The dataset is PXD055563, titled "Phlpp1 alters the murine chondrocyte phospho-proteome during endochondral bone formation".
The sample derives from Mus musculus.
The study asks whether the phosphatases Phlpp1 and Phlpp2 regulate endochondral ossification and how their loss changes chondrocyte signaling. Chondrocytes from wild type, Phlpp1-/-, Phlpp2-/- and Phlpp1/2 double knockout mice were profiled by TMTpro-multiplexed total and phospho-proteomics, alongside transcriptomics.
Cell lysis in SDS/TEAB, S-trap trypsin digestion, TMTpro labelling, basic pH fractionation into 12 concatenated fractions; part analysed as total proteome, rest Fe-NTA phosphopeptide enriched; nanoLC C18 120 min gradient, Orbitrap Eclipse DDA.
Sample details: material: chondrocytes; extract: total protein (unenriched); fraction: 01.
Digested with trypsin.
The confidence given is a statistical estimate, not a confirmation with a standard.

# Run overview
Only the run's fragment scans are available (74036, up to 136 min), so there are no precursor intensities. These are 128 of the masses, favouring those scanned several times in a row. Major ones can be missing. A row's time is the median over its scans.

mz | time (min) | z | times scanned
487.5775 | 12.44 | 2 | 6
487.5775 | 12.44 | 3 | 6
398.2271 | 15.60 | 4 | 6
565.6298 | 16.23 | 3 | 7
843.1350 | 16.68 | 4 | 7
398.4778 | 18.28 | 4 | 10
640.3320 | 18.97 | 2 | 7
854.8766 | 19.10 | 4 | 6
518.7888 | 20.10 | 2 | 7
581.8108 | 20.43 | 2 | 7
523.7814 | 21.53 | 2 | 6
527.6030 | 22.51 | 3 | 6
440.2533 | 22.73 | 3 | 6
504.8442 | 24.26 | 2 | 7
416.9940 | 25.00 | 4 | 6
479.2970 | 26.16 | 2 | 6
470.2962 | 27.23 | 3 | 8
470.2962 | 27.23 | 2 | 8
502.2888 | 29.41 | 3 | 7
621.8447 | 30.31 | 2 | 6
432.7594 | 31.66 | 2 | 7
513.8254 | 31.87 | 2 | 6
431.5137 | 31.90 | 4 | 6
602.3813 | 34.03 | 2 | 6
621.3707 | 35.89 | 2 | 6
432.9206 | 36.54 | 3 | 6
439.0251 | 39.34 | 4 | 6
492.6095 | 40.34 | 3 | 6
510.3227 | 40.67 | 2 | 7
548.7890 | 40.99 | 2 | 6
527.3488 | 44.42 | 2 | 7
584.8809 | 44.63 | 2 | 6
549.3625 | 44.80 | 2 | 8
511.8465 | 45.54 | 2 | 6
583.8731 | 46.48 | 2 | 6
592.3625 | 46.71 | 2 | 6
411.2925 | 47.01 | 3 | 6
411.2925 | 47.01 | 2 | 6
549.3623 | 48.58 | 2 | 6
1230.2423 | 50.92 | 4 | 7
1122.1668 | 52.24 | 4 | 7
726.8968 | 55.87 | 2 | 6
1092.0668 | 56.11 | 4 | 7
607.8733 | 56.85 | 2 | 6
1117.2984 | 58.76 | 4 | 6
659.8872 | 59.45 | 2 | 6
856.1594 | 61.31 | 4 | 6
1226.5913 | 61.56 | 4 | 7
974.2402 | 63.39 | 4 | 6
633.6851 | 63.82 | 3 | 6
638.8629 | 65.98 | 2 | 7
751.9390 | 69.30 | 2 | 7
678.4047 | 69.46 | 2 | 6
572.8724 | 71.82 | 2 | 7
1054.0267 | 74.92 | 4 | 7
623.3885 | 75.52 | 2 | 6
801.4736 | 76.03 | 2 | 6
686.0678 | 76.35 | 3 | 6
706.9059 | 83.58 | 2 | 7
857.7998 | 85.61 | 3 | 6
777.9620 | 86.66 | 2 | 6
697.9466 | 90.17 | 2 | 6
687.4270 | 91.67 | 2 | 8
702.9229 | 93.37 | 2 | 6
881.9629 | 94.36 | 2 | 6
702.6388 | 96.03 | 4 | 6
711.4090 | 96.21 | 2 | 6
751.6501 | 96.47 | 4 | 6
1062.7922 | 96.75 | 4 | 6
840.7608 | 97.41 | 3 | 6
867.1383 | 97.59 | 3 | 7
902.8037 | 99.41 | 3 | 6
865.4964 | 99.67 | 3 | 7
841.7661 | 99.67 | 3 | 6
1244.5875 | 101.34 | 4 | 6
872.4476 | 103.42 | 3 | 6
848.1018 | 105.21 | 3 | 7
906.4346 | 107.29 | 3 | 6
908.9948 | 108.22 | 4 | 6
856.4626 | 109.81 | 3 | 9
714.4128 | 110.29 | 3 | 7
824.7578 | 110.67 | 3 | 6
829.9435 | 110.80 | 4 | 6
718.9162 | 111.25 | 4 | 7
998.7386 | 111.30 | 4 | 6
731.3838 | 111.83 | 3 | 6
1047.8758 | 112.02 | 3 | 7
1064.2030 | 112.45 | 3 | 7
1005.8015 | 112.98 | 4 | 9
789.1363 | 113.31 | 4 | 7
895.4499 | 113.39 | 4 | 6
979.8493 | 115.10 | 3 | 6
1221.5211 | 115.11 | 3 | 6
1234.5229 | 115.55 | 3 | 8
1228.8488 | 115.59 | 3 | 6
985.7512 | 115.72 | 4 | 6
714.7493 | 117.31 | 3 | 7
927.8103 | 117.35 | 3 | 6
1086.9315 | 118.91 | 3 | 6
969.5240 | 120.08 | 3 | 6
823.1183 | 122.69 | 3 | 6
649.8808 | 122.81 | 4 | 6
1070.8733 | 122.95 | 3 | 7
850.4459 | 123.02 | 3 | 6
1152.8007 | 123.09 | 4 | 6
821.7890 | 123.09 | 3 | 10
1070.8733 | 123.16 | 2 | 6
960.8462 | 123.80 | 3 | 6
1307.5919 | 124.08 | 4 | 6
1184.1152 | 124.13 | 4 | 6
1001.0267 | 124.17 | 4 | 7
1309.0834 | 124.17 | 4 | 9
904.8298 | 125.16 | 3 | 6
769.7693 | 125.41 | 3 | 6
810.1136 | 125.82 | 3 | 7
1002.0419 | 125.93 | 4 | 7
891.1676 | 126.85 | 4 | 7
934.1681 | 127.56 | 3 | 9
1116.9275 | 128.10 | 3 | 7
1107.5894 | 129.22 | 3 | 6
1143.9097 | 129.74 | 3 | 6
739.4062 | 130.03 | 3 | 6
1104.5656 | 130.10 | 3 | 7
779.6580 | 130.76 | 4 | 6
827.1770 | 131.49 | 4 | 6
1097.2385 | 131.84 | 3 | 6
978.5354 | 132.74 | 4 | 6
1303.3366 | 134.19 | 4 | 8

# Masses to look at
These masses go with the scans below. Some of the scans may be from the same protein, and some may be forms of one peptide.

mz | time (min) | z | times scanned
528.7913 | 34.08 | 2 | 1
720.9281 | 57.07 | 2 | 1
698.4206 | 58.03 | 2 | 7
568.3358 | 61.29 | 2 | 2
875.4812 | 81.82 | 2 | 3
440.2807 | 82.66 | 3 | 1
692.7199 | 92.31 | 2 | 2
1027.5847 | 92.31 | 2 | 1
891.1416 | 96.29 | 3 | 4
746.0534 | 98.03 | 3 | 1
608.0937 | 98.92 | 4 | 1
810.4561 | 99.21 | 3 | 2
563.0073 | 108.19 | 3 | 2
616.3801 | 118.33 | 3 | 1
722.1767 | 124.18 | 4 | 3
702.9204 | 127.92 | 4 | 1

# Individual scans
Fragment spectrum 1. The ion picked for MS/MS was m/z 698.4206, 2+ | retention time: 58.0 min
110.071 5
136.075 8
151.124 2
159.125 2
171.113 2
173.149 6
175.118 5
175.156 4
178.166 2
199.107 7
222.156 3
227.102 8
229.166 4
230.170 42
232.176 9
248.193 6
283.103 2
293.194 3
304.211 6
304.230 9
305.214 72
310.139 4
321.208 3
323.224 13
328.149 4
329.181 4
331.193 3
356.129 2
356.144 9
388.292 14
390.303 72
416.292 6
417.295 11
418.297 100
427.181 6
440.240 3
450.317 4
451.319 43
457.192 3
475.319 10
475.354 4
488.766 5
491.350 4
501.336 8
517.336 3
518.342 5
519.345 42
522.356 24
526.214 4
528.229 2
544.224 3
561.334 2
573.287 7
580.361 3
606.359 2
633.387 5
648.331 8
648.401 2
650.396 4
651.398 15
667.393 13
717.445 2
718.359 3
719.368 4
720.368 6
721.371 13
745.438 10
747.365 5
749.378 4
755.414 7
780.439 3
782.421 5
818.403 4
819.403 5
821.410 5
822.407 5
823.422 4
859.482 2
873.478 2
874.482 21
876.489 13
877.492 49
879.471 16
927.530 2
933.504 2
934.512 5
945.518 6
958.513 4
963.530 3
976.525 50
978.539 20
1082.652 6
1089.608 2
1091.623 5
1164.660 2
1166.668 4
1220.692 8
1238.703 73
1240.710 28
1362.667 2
Match: (tmtpro)-ITPEEAK(tmtpro) (prob. 99%)
Protein: Small ribosomal subunit protein eS4 (Rps4x, P62702)
Fragment matches: 305.214: tag ion | 310.139: internal TPE-H2O | 328.149: internal TPE | 356.144: internal PEE | 390.303: a1 | 418.297: b1 | 427.181: internal PEEA | 451.319: y1 | 457.192: internal TPEE | 491.350: a2 | 501.336: b2-H2O | 519.345: b2 | 522.356: y2 | 633.387: y3-H2O | 651.398: y3 | 717.445: a4 | 745.438: b4 | 780.439: y4 | 859.482: y5-H2O | 874.482: b5 | 877.492: y5 | 945.518: b6 | 978.539: y6

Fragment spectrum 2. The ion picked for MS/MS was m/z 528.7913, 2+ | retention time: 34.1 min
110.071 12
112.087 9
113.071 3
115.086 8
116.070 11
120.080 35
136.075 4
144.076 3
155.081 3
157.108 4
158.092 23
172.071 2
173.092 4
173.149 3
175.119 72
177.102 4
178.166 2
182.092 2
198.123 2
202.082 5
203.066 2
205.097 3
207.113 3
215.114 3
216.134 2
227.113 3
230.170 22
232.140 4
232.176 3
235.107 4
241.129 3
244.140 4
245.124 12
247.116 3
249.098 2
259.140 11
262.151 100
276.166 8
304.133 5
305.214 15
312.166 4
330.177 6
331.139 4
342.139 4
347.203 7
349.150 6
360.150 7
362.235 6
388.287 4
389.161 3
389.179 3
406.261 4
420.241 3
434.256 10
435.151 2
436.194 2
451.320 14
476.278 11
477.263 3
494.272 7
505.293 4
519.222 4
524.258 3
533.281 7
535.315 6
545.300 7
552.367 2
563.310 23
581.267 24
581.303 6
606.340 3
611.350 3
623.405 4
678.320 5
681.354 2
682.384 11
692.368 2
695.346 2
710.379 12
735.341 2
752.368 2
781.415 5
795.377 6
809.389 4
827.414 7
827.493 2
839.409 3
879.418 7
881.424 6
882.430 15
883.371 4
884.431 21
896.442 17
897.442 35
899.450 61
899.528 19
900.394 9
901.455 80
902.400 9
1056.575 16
Match: (tmtpro)-GNSFATR (prob. 99%)
Protein: Small ribosomal subunit protein eS4 (Rps4x, P62702)
Fragment matches: 112.087: imm R-NH3 | 120.080: imm F | 157.108: y1-H2O | 158.092: y1-NH3 | 175.119: y1 | 259.140: y2-NH3 | 276.166: y2 | 305.214: tag ion | 330.177: y3-NH3 | 331.139: internal NSF-H2O | 347.203: y3 | 349.150: internal NSF | 362.235: b1 | 476.278: b2 | 494.272: y4 | 535.315: a3 | 545.300: b3-H2O | 563.310: b3 | 581.303: y5 | 678.320: y6-NH3 | 682.384: a4 | 692.368: b4-H2O | 695.346: y6 | 710.379: b4 | 781.415: b5 | 1056.575: parent

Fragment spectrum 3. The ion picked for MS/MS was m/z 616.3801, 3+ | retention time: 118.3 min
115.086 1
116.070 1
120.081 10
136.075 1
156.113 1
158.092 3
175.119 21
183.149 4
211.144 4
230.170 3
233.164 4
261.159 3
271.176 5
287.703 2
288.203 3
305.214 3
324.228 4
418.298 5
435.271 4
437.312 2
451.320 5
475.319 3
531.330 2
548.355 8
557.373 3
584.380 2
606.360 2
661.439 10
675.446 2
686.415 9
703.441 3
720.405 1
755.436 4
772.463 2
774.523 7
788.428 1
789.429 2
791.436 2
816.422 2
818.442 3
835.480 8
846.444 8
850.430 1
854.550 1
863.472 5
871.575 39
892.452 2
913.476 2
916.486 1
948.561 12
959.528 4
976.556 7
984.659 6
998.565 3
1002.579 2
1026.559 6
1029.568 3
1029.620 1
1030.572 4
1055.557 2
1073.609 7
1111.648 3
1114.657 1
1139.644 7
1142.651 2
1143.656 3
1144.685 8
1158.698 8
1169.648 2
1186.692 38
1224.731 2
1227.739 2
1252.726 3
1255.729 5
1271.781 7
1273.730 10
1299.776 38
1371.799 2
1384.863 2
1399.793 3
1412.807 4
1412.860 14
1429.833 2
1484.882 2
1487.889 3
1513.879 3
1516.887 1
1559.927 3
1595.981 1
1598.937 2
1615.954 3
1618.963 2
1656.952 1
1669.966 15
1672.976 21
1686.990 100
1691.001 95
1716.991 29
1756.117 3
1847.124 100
Match: (tmtpro)-LREC(cam)LPLIIFLR (prob. 99%)
Protein: Small ribosomal subunit protein eS4 (Rps4x, P62702)
Fragment matches: 120.081: imm F | 158.092: y1-NH3 | 175.119: y1 | 271.176: y2-NH3 | 287.703: b2++ | 288.203: y2 | 305.214: tag ion | 324.228: internal LPL | 418.298: b1 | 435.271: y3 | 437.312: internal LPLI | 531.330: y4-NH3 | 548.355: y4 | 557.373: b2-NH3 | 584.380: internal PLIIF | 661.439: y5 | 675.446: a3 | 686.415: b3-NH3 | 703.441: b3 | 774.523: y6 | 835.480: a4 | 846.444: b4-NH3 | 854.550: y7-NH3 | 863.472: b4 | 871.575: y7 | 948.561: a5 | 959.528: b5-NH3 | 976.556: b5 | 984.659: y8 | 1073.609: b6 | 1144.685: y9 | 1158.698: a7 | 1186.692: b7 | 1255.729: y10-H2O | 1271.781: a8 | 1273.730: y10 | 1299.776: b8 | 1384.863: a9 | 1412.807: y11-NH3 | 1412.860: b9 | 1429.833: y11 | 1559.927: b10 | 1847.124: parent

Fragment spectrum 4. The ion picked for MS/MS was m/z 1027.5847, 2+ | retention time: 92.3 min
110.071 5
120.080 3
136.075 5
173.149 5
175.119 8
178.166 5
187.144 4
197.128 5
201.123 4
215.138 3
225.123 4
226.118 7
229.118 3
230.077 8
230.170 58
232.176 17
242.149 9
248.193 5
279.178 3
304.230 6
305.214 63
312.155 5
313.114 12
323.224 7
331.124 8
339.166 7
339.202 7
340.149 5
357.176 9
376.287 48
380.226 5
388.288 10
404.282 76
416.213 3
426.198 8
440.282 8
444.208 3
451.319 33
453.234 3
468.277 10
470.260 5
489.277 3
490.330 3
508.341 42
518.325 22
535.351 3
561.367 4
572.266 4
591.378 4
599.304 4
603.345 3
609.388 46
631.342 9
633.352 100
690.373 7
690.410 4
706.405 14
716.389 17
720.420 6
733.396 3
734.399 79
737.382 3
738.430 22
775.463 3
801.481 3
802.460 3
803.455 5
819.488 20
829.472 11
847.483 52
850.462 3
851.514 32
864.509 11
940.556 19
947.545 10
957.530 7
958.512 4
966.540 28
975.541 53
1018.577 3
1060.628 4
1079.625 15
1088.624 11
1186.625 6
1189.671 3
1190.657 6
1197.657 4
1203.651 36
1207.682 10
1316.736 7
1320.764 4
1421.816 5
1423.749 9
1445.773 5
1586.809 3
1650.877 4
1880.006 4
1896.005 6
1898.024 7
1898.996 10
Match: (tmtpro)-VNDTIQIDLETGK(tmtpro) (prob. 99%)
Protein: Small ribosomal subunit protein eS4 (Rps4x, P62702)
Fragment matches: 187.144: internal TI-CO | 197.128: internal TI-H2O | 201.123: internal ID-CO | 215.138: internal TI | 229.118: internal ID | 230.077: internal ND | 242.149: internal IQ | 305.214: tag ion | 313.114: internal NDT-H2O | 331.124: internal NDT | 357.176: internal QID | 376.287: a1 | 404.282: b1 | 444.208: internal NDTI | 451.319: y1 | 470.260: internal IQID | 490.330: a2 | 508.341: y2 | 518.325: b2 | 591.378: y3-H2O | 609.388: y3 | 633.352: b3 | 706.405: a4 | 716.389: b4-H2O | 720.420: y4-H2O | 734.399: b4 | 738.430: y4 | 819.488: a5 | 829.472: b5-H2O | 847.483: b5 | 851.514: y5 | 947.545: a6 | 957.530: b6-H2O | 958.512: b6-NH3 | 966.540: y6 | 975.541: b6 | 1018.577: parent-H2O++ | 1060.628: a7 | 1079.625: y7 | 1088.624: b7 | 1186.625: b8-NH3 | 1189.671: y8-H2O | 1190.657: y8-NH3 | 1203.651: b8 | 1207.682: y8 | 1316.736: b9 | 1320.764: y9 | 1421.816: y10 | 1445.773: b10 | 1586.809: b12-NH3 | 1650.877: y12

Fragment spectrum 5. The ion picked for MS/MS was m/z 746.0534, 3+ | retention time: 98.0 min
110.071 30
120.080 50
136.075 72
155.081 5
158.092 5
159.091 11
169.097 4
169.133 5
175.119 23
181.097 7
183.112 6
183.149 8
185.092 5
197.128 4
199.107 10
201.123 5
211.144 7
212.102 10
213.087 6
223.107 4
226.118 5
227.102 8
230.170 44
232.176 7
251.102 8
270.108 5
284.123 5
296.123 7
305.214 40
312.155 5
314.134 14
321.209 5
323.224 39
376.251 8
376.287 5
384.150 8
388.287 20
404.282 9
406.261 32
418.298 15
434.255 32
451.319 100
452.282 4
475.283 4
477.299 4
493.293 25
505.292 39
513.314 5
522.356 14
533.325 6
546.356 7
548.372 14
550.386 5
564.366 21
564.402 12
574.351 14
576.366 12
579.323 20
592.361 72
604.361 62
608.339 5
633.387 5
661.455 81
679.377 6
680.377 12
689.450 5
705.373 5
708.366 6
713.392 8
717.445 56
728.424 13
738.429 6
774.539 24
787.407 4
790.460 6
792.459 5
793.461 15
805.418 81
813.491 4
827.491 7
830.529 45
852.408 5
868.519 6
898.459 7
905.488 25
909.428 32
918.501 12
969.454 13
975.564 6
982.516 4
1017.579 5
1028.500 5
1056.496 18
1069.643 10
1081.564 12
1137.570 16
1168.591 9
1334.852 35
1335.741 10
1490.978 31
Match: (tmtpro)-TSVPTDYSYLPEGSFIR (prob. 99%)
Protein: Focadhesin (Focad, A2AKG8)
Fragment matches: 120.080: imm F | 136.075: imm Y | 158.092: y1-NH3 | 175.119: y1 | 284.123: internal PEG | 296.123: internal PTD-H2O | 305.214: tag ion | 314.134: internal PTD | 406.261: b1 | 475.283: b2-H2O | 493.293: b2 | 564.366: a3 | 574.351: b3-H2O | 579.323: y5 | 592.361: b3 | 708.366: y6 | 787.407: y7-H2O | 790.460: b5 | 805.418: y7 | 905.488: b6 | 918.501: y8 | 1081.564: y9 | 1137.570: b8-H2O | 1168.591: y10
Another precursor seems to contribute: (tmtpro)-EAVILPIK(tmtpro), charge 2, m/z 745.99; its peaks: 451.319: y1 | 505.292: b2 | 564.402: y2 | 604.361: b3 | 661.455: y3 | 717.445: b4 | 774.539: y4 | 830.529: b5

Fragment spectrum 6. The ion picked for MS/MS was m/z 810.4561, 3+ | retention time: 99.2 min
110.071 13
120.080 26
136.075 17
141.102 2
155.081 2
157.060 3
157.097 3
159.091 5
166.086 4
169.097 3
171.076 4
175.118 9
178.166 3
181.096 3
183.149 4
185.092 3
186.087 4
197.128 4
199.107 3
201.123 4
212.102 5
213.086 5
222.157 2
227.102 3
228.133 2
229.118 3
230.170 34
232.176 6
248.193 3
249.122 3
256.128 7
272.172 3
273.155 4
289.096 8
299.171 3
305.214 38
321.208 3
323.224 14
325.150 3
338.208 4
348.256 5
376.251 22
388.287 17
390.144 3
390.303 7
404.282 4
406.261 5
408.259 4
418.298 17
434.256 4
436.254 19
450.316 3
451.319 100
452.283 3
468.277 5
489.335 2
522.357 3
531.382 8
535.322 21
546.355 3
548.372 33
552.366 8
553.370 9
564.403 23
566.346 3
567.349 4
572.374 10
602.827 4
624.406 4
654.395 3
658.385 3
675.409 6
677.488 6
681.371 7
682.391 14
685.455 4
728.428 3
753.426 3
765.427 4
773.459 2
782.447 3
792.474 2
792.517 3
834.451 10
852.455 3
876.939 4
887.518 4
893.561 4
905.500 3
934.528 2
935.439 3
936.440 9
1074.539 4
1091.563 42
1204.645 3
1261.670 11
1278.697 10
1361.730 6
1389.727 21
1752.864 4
Match: (tmtpro)-RVDTEADLGQFTDIIK(tmtpro) (prob. 99%)
Protein: Monocyte differentiation antigen CD14 (Cd14, P10810)
Fragment matches: 120.080: imm F | 299.171: internal LGQ | 305.214: tag ion | 338.208: b3++ | 451.319: y1 | 564.403: y2 | 602.827: b8++ | 658.385: b3-NH3 | 675.409: b3 | 677.488: y3 | 792.517: y4 | 876.939: b13++ | 893.561: y5 | 905.500: b5 | 1074.539: b7-NH3 | 1091.563: b7 | 1204.645: b8 | 1261.670: b9 | 1361.730: a10 | 1389.727: b10 | 1752.864: b13

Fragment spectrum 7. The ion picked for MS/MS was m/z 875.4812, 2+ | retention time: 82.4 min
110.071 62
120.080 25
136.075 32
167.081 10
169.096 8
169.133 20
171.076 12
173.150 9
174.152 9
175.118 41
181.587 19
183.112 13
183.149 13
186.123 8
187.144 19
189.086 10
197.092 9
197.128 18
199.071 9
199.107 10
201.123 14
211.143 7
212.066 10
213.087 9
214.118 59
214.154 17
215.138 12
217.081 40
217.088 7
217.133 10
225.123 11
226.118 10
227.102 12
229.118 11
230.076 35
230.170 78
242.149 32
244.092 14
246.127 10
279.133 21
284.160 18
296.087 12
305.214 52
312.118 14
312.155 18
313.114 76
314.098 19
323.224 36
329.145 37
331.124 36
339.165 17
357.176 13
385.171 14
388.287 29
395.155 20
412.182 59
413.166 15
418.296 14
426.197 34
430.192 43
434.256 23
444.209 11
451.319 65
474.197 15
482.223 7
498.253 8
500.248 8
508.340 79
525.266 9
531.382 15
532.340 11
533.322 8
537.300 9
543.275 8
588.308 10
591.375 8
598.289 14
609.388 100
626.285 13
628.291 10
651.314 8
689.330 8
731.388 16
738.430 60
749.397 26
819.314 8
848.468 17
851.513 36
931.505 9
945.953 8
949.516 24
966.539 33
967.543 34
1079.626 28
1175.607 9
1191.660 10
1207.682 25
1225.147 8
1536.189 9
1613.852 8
Relative to scan 4, this peptide measures about 304.21 Da lighter. The peaks in common include that scan's y1, y2, y3, y4, y5, y6, y7 and y8. Shifted by that mass: scan 4's b2 to 214.118, b3 to 329.145, b4 to 430.192, b5 to 543.275.
Match: VNDTIQIDLETGK(tmtpro) (prob. 99%)
Protein: Small ribosomal subunit protein eS4 (Rps4x, P62702)
Fragment matches: 186.123: a2 | 197.092: b2-NH3 | 214.118: b2 | 305.214: tag ion | 312.118: b3-NH3 | 313.114: internal NDT-H2O | 329.145: b3 | 331.124: internal NDT | 357.176: internal QID | 412.182: b4-H2O | 413.166: b4-NH3 | 430.192: b4 | 444.209: internal NDTI | 451.319: y1 | 508.340: y2 | 525.266: b5-H2O | 543.275: b5 | 591.375: y3-H2O | 609.388: y3 | 738.430: y4 | 851.513: y5 | 949.516: y6-NH3 | 966.539: y6 | 967.543: y6 isotope | 1079.626: y7 | 1207.682: y8

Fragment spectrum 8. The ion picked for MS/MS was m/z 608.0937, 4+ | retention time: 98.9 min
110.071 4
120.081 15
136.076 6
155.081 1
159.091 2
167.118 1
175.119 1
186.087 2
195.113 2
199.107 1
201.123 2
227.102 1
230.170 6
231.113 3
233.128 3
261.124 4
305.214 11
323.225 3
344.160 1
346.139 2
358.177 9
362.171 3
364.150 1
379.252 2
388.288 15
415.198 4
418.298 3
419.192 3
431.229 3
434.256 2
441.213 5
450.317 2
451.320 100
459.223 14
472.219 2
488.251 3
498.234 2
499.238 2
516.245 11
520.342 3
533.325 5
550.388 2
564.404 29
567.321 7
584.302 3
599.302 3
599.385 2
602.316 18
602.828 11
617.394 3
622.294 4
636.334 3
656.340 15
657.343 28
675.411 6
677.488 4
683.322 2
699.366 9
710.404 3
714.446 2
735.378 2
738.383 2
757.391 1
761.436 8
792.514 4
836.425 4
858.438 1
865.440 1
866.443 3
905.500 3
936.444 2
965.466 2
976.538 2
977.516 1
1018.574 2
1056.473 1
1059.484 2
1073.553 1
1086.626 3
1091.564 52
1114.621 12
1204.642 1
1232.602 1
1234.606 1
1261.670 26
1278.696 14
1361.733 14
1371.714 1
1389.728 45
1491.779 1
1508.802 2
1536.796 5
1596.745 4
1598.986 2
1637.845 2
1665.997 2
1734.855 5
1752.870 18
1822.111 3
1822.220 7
Same neutral mass as scan 6, in a different charge state and at about the same time. Shared peaks include scan 6's b8++, b9, b10, b13, y1, y2, y3 and y4.
Match: (tmtpro)-RVDTEADLGQFTDIIK(tmtpro) (prob. 99%)
Protein: Monocyte differentiation antigen CD14 (Cd14, P10810)
Fragment matches: 120.081: imm F | 186.087: internal GQ | 305.214: tag ion | 346.139: internal FTD-H2O | 364.150: internal FTD | 451.320: y1 | 564.404: y2 | 602.828: b8++ | 675.411: b3 | 677.488: y3 | 792.514: y4 | 905.500: b5 | 976.538: b6 | 1073.553: b7-H2O | 1091.564: b7 | 1204.642: b8 | 1261.670: b9 | 1361.733: a10 | 1371.714: b10-H2O | 1389.728: b10 | 1508.802: a11 | 1536.796: b11 | 1637.845: b12 | 1734.855: b13-H2O | 1752.870: b13

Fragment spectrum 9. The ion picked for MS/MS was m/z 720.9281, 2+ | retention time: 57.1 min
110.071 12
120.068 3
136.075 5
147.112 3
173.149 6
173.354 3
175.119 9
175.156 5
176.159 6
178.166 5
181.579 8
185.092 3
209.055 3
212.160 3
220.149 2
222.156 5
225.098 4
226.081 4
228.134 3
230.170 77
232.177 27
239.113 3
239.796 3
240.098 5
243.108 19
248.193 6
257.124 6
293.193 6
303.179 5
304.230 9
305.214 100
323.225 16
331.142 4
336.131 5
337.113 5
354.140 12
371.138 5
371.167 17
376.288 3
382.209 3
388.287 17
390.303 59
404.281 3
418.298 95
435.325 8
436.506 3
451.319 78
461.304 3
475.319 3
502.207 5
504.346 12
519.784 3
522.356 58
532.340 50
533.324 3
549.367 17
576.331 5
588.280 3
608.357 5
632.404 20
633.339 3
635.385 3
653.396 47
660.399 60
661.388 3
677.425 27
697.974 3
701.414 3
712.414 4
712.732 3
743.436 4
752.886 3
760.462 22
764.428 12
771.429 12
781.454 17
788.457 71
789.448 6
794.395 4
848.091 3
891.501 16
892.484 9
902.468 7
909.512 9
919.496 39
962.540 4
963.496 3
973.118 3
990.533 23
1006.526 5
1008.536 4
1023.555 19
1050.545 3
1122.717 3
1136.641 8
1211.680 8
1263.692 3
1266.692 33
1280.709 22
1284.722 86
Match: (tmtpro)-LNQQMAK(tmtpro) (prob. 99%)
Protein: Signal recognition particle subunit SRP54 (Srp54, P14576)
Fragment matches: 243.108: internal NQ | 257.124: internal QQ | 305.214: tag ion | 331.142: internal QMA | 371.167: internal NQQ | 390.303: a1 | 418.298: b1 | 451.319: y1 | 502.207: internal NQQM | 504.346: a2 | 522.356: y2 | 532.340: b2 | 632.404: a3 | 635.385: y3-H2O | 653.396: y3 | 660.399: b3 | 712.414: parent-NH3++ | 760.462: a4 | 764.428: y4-NH3 | 771.429: b4-NH3 | 781.454: y4 | 788.457: b4 | 891.501: a5 | 892.484: y5-NH3 | 902.468: b5-NH3 | 909.512: y5 | 919.496: b5 | 962.540: a6 | 990.533: b6 | 1006.526: y6-NH3 | 1023.555: y6

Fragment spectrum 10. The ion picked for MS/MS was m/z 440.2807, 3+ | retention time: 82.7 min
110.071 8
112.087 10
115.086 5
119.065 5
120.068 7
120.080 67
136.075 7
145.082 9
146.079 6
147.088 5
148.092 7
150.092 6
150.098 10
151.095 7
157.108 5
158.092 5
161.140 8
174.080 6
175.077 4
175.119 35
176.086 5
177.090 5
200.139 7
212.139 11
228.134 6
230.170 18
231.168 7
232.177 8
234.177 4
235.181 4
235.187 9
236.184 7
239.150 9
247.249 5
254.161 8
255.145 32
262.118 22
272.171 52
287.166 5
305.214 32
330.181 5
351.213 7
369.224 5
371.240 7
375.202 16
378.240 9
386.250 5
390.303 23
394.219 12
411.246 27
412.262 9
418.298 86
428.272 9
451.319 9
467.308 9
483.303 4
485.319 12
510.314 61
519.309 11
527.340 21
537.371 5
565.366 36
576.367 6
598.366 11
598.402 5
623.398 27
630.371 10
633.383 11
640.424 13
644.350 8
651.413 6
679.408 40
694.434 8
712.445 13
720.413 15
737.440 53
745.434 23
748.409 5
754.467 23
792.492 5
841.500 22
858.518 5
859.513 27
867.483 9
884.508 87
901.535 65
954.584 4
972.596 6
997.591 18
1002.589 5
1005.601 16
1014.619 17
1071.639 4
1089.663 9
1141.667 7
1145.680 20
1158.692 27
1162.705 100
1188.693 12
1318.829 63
Match: (tmtpro)-LFNIVRPR (prob. 99%)
Protein: 5'-3' exoribonuclease 2 (Xrn2, Q9DBR1)
Fragment matches: 112.087: imm R-NH3 | 120.080: imm F | 157.108: y1-H2O | 158.092: y1-NH3 | 175.119: y1 | 200.139: internal NI-CO | 228.134: internal NI | 254.161: y2-H2O | 255.145: y2-NH3 | 262.118: internal FN | 272.171: y2 | 305.214: tag ion | 369.224: y6-NH3++ | 375.202: internal FNI | 390.303: a1 | 411.246: y3-NH3 | 418.298: b1 | 428.272: y3 | 483.303: internal NIVR | 510.314: y4-NH3 | 527.340: y4 | 537.371: a2 | 565.366: b2 | 623.398: y5-NH3 | 640.424: y5 | 651.413: a3 | 679.408: b3 | 737.440: y6-NH3 | 754.467: y6 | 792.492: b4 | 884.508: y7-NH3 | 901.535: y7 | 1318.829: parent

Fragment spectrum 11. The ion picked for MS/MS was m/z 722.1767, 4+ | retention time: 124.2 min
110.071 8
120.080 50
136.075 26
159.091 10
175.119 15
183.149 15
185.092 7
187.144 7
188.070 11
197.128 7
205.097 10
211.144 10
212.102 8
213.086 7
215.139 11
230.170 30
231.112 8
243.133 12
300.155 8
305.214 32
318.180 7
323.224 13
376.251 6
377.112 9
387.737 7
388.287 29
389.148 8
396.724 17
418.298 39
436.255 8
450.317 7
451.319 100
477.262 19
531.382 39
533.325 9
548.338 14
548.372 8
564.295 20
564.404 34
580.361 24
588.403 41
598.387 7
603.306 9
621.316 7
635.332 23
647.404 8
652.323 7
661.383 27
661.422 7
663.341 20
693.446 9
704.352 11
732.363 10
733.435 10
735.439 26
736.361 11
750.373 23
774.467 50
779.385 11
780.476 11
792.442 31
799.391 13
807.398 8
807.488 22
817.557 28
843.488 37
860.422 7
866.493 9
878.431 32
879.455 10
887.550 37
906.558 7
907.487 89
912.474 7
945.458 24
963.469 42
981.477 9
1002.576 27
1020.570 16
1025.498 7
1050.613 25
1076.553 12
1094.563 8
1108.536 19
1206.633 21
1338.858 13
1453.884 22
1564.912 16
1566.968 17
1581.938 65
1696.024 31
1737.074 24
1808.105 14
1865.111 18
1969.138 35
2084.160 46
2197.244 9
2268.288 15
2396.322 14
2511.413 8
Match: (tmtpro)-LLGM(ox)GDIEGLIDK(tmtpro)VNELK(tmtpro) (prob. 99%)
Protein: Signal recognition particle subunit SRP54 (Srp54, P14576)
Fragment matches: 300.155: internal IEG | 305.214: tag ion | 377.112: internal GM(ox)GD | 418.298: b1 | 451.319: y1 | 531.382: b2 | 564.404: y2 | 588.403: b3 | 647.404: internal DK(tmtpro)V | 661.422: y6-NH3++ | 693.446: y3 | 735.439: b4 | 807.488: y4 | 843.488: b6-CH4SO | 906.558: y5 | 907.487: b6 | 1020.570: b7 | 1206.633: b9 | 1338.858: y6 | 1453.884: y7 | 1566.968: y8 | 1737.074: y10

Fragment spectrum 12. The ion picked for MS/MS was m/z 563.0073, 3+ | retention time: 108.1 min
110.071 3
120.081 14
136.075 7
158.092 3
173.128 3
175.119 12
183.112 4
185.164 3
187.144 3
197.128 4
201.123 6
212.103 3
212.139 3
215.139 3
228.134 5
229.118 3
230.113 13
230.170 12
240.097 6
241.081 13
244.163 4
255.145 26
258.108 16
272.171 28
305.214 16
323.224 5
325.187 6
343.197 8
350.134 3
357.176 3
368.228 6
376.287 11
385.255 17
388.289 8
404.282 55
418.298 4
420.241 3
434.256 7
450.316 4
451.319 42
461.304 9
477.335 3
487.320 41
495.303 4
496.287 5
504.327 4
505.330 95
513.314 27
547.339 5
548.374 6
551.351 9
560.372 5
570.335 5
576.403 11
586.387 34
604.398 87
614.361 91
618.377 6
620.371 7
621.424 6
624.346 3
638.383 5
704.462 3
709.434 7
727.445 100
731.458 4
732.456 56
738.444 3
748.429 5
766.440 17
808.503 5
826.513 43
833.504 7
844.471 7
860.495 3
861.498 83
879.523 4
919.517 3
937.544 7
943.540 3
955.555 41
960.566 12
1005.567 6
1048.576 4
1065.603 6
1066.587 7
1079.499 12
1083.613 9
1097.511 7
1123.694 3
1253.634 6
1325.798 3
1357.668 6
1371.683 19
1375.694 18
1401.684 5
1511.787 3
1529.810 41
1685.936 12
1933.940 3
Match: (tmtpro)-VTVQEVLTQLPR (prob. 99%)
Protein: Focadhesin (Focad, A2AKG8)
Fragment matches: 158.092: y1-NH3 | 173.128: internal TV-CO | 175.119: y1 | 183.112: internal TV-H2O | 187.144: internal LT-CO | 197.128: internal LT-H2O | 201.123: internal TV | 212.103: internal TQ-H2O | 215.139: internal LT | 228.134: internal VQ | 229.118: internal EV | 230.113: internal TQ | 240.097: internal QE-H2O | 255.145: y2-NH3 | 258.108: internal QE | 272.171: y2 | 305.214: tag ion | 325.187: internal LTQ-H2O | 343.197: internal LTQ | 357.176: internal VQE | 368.228: y3-NH3 | 376.287: a1 | 385.255: y3 | 404.282: b1 | 477.335: a2 | 487.320: b2-H2O | 495.303: y4-H2O | 496.287: y4-NH3 | 505.330: b2 | 513.314: y4 | 576.403: a3 | 586.387: b3-H2O | 604.398: b3 | 614.361: y5 | 704.462: a4 | 709.434: y6-H2O | 727.445: y6 | 732.456: b4 | 808.503: y7-H2O | 826.513: y7 | 833.504: a5 | 844.471: b5-NH3 | 861.498: b5 | 937.544: y8-H2O | 943.540: b6-NH3 | 955.555: y8 | 960.566: b6 | 1065.603: y9-H2O | 1066.587: y9-NH3 | 1083.613: y9

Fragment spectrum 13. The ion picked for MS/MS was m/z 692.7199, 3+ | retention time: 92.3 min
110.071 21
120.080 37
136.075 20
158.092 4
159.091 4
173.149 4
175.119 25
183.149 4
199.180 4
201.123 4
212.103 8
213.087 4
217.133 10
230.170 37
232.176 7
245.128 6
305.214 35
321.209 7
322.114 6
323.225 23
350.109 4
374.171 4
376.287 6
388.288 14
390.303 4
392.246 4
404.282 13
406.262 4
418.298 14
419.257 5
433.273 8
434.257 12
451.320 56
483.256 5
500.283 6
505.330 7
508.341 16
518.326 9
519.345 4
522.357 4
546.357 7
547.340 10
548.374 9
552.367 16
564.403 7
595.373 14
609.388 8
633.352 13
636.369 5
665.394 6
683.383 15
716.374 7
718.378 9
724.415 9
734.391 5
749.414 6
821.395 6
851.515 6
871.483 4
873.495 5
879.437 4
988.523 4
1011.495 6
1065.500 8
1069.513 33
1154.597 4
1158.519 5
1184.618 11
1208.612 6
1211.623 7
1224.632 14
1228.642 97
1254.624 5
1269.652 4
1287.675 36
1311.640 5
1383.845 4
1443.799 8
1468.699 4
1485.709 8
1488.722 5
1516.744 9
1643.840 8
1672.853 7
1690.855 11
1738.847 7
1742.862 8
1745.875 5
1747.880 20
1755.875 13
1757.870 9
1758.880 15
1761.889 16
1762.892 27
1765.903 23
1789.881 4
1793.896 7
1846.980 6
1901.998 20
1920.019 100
Match: (tmtpro)-VNDTIQIDLETGK(tmtpro) + a sodium ion in place of a proton (+21.982 Da) (site open) (prob. 40%)
Protein: Small ribosomal subunit protein eS4 (Rps4x, P62702), if the peptide is right
Fragment matches: 305.214: tag ion | 376.287: a1 | 404.282: b1 | 451.320: y1 | 508.341: y2 | 518.326: b2 | 609.388: y3 | 633.352: b3 | 851.515: y5 | 988.523: y6 | 1208.612: b8-NH3 | 1443.799: y10 | 1672.853: y12

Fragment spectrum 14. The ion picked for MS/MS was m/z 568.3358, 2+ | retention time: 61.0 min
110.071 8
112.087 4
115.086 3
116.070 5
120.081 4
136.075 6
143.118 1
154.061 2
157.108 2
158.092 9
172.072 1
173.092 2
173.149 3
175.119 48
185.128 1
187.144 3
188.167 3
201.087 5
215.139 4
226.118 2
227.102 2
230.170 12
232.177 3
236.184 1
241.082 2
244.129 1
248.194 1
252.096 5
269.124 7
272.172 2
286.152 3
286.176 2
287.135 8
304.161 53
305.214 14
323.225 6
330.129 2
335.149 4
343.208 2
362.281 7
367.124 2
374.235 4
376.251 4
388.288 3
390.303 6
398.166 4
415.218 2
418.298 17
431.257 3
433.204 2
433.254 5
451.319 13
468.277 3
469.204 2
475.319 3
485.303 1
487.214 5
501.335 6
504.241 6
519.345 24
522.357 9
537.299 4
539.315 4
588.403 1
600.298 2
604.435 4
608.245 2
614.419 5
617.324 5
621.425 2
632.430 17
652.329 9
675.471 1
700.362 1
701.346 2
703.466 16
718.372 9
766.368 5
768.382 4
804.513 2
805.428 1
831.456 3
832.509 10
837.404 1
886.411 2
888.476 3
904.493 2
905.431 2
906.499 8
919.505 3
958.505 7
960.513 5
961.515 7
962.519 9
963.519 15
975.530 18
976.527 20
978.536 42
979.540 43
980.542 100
Match: (tmtpro)-LTIAEER (prob. 99%)
Protein: Small ribosomal subunit protein eS4 (Rps4x, P62702)
Fragment matches: 112.087: imm R-NH3 | 157.108: y1-H2O | 158.092: y1-NH3 | 175.119: y1 | 286.152: y2-H2O | 286.176: internal TIA | 287.135: y2-NH3 | 304.161: y2 | 305.214: tag ion | 330.129: internal AEE | 390.303: a1 | 415.218: internal TIAE | 418.298: b1 | 433.204: y3 | 487.214: y4-NH3 | 501.335: b2-H2O | 504.241: y4 | 519.345: b2 | 600.298: y5-NH3 | 604.435: a3 | 614.419: b3-H2O | 617.324: y5 | 632.430: b3 | 675.471: a4 | 700.362: y6-H2O | 701.346: y6-NH3 | 703.466: b4 | 718.372: y6 | 804.513: a5 | 832.509: b5

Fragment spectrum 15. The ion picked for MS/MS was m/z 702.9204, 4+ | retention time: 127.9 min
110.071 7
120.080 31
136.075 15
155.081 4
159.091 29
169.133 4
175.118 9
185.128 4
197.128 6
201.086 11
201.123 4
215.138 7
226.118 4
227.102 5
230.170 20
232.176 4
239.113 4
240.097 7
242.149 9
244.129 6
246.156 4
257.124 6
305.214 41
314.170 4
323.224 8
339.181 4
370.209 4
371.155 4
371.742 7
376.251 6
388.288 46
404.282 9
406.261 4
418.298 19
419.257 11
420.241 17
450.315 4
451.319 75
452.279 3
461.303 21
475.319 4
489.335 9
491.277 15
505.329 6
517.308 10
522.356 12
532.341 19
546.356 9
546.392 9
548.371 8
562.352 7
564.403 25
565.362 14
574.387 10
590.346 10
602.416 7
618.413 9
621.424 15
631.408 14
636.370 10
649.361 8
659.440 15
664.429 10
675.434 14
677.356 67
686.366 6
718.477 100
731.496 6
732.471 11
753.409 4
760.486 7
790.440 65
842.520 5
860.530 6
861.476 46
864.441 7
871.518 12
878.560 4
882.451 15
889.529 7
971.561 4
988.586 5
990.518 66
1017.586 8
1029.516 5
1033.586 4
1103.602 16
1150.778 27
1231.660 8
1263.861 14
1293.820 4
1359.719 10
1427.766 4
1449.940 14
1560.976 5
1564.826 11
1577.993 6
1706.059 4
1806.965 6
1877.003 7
Match: (tmtpro)-DAWLAELQQWLK(tmtpro)PGLK(tmtpro) (prob. 99%)
Protein: Monocyte differentiation antigen CD14 (Cd14, P10810)
Fragment matches: 155.081: internal PG | 159.091: imm W | 185.128: internal LA | 201.086: internal AE | 242.149: internal LQ | 257.124: internal QQ | 305.214: tag ion | 314.170: internal LAE | 370.209: internal LQQ | 420.241: b1 | 451.319: y1 | 491.277: b2 | 546.392: y2-H2O | 564.403: y2 | 621.424: y3 | 649.361: a3 | 677.356: b3 | 718.477: y4 | 732.471: internal WLK(tmtpro) | 790.440: b4 | 860.530: internal QWLK(tmtpro) | 861.476: b5 | 990.518: b6 | 1103.602: b7 | 1150.778: y5 | 1231.660: b8 | 1263.861: y6 | 1359.719: b9 | 1449.940: y7 | 1560.976: y8-NH3 | 1577.993: y8 | 1706.059: y9

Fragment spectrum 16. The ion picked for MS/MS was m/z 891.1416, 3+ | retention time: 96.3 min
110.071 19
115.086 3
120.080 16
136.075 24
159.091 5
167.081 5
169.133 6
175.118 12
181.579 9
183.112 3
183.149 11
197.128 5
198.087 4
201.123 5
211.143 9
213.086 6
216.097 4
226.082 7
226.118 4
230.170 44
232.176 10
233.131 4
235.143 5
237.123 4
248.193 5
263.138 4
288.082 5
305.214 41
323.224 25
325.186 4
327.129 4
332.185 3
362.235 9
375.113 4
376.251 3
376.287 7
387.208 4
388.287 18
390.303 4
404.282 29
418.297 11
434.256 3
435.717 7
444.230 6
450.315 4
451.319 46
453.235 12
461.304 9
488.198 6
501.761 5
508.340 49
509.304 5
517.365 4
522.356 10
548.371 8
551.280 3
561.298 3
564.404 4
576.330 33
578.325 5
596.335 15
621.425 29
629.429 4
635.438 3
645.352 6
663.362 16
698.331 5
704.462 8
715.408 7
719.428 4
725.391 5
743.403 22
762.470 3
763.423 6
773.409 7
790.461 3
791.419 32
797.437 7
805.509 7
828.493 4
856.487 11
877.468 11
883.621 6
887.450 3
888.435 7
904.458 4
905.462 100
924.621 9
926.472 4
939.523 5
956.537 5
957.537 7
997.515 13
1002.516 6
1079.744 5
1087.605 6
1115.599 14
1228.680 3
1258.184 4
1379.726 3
Match: (tmtpro)-VGDSQNPLLSDGDLSTM(ox)IGK(tmtpro) (prob. 99%)
Protein: Transcription initiation factor IIB (Gtf2b, P62915)
Fragment matches: 288.082: internal DGD | 305.214: tag ion | 325.186: internal NPL | 375.113: internal SDGD | 376.287: a1 | 404.282: b1 | 451.319: y1 | 461.304: b2 | 508.340: y2 | 576.330: b3 | 621.425: y3 | 645.352: b4-H2O | 663.362: b4 | 704.462: y4-CH4SO | 763.423: a5 | 773.409: b5-H2O | 791.419: b5 | 805.509: y5-CH4SO | 877.468: a6 | 887.450: b6-H2O | 888.435: b6-NH3 | 905.462: b6 | 956.537: y6 | 1002.516: b7 | 1087.605: a8 | 1115.599: b8 | 1228.680: b9 | 1379.726: y11-CH4SO

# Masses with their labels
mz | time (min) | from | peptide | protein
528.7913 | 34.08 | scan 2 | (tmtpro)-GNSFATR | Rps4x
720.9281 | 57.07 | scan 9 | (tmtpro)-LNQQMAK(tmtpro) | Srp54
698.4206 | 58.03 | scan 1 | (tmtpro)-ITPEEAK(tmtpro) | Rps4x
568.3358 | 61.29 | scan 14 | (tmtpro)-LTIAEER | Rps4x
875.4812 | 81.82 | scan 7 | VNDTIQIDLETGK(tmtpro) | Rps4x
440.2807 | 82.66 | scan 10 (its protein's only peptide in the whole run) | (tmtpro)-LFNIVRPR | Xrn2 (rests on one peptide)
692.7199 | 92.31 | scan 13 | (tmtpro)-VNDTIQIDLETGK(tmtpro) plus a sodium ion in place of a proton (+21.982 Da), site not determined (only a guess) | Rps4x, if the peptide is right
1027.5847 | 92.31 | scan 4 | (tmtpro)-VNDTIQIDLETGK(tmtpro) | Rps4x
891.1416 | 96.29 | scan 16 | (tmtpro)-VGDSQNPLLSDGDLSTM(ox)IGK(tmtpro) | Gtf2b
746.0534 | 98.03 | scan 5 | (tmtpro)-TSVPTDYSYLPEGSFIR | Focad
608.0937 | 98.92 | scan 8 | (tmtpro)-RVDTEADLGQFTDIIK(tmtpro) | Cd14
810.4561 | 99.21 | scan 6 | (tmtpro)-RVDTEADLGQFTDIIK(tmtpro) | Cd14
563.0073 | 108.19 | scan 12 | (tmtpro)-VTVQEVLTQLPR | Focad
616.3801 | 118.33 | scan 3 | (tmtpro)-LREC(cam)LPLIIFLR | Rps4x
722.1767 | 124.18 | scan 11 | (tmtpro)-LLGM(ox)GDIEGLIDK(tmtpro)VNELK(tmtpro) | Srp54
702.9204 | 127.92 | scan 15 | (tmtpro)-DAWLAELQQWLK(tmtpro)PGLK(tmtpro) | Cd14

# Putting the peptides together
- Scans 1, 2, 3, 4, 7 and 14: 5 peptides of Small ribosomal subunit protein eS4 (Rps4x, P62702). These scans cover residues 38-49, 114-120, 156-168, 215-221 and 246-252 of its 263 residues. Scan 13 may belong here too.
- Scans 5 and 12: 2 peptides of Focadhesin (Focad, A2AKG8). These scans cover residues 1346-1362 and 1721-1732 of its 1798 residues.
- Scans 6, 8 and 15: 2 peptides of Monocyte differentiation antigen CD14 (Cd14, P10810). These scans cover residues 68-83 and 154-169 of its 366 residues.
- Scans 9 and 11: 2 peptides of Signal recognition particle subunit SRP54 (Srp54, P14576). These scans cover residues 294-311 and 458-464 of its 504 residues.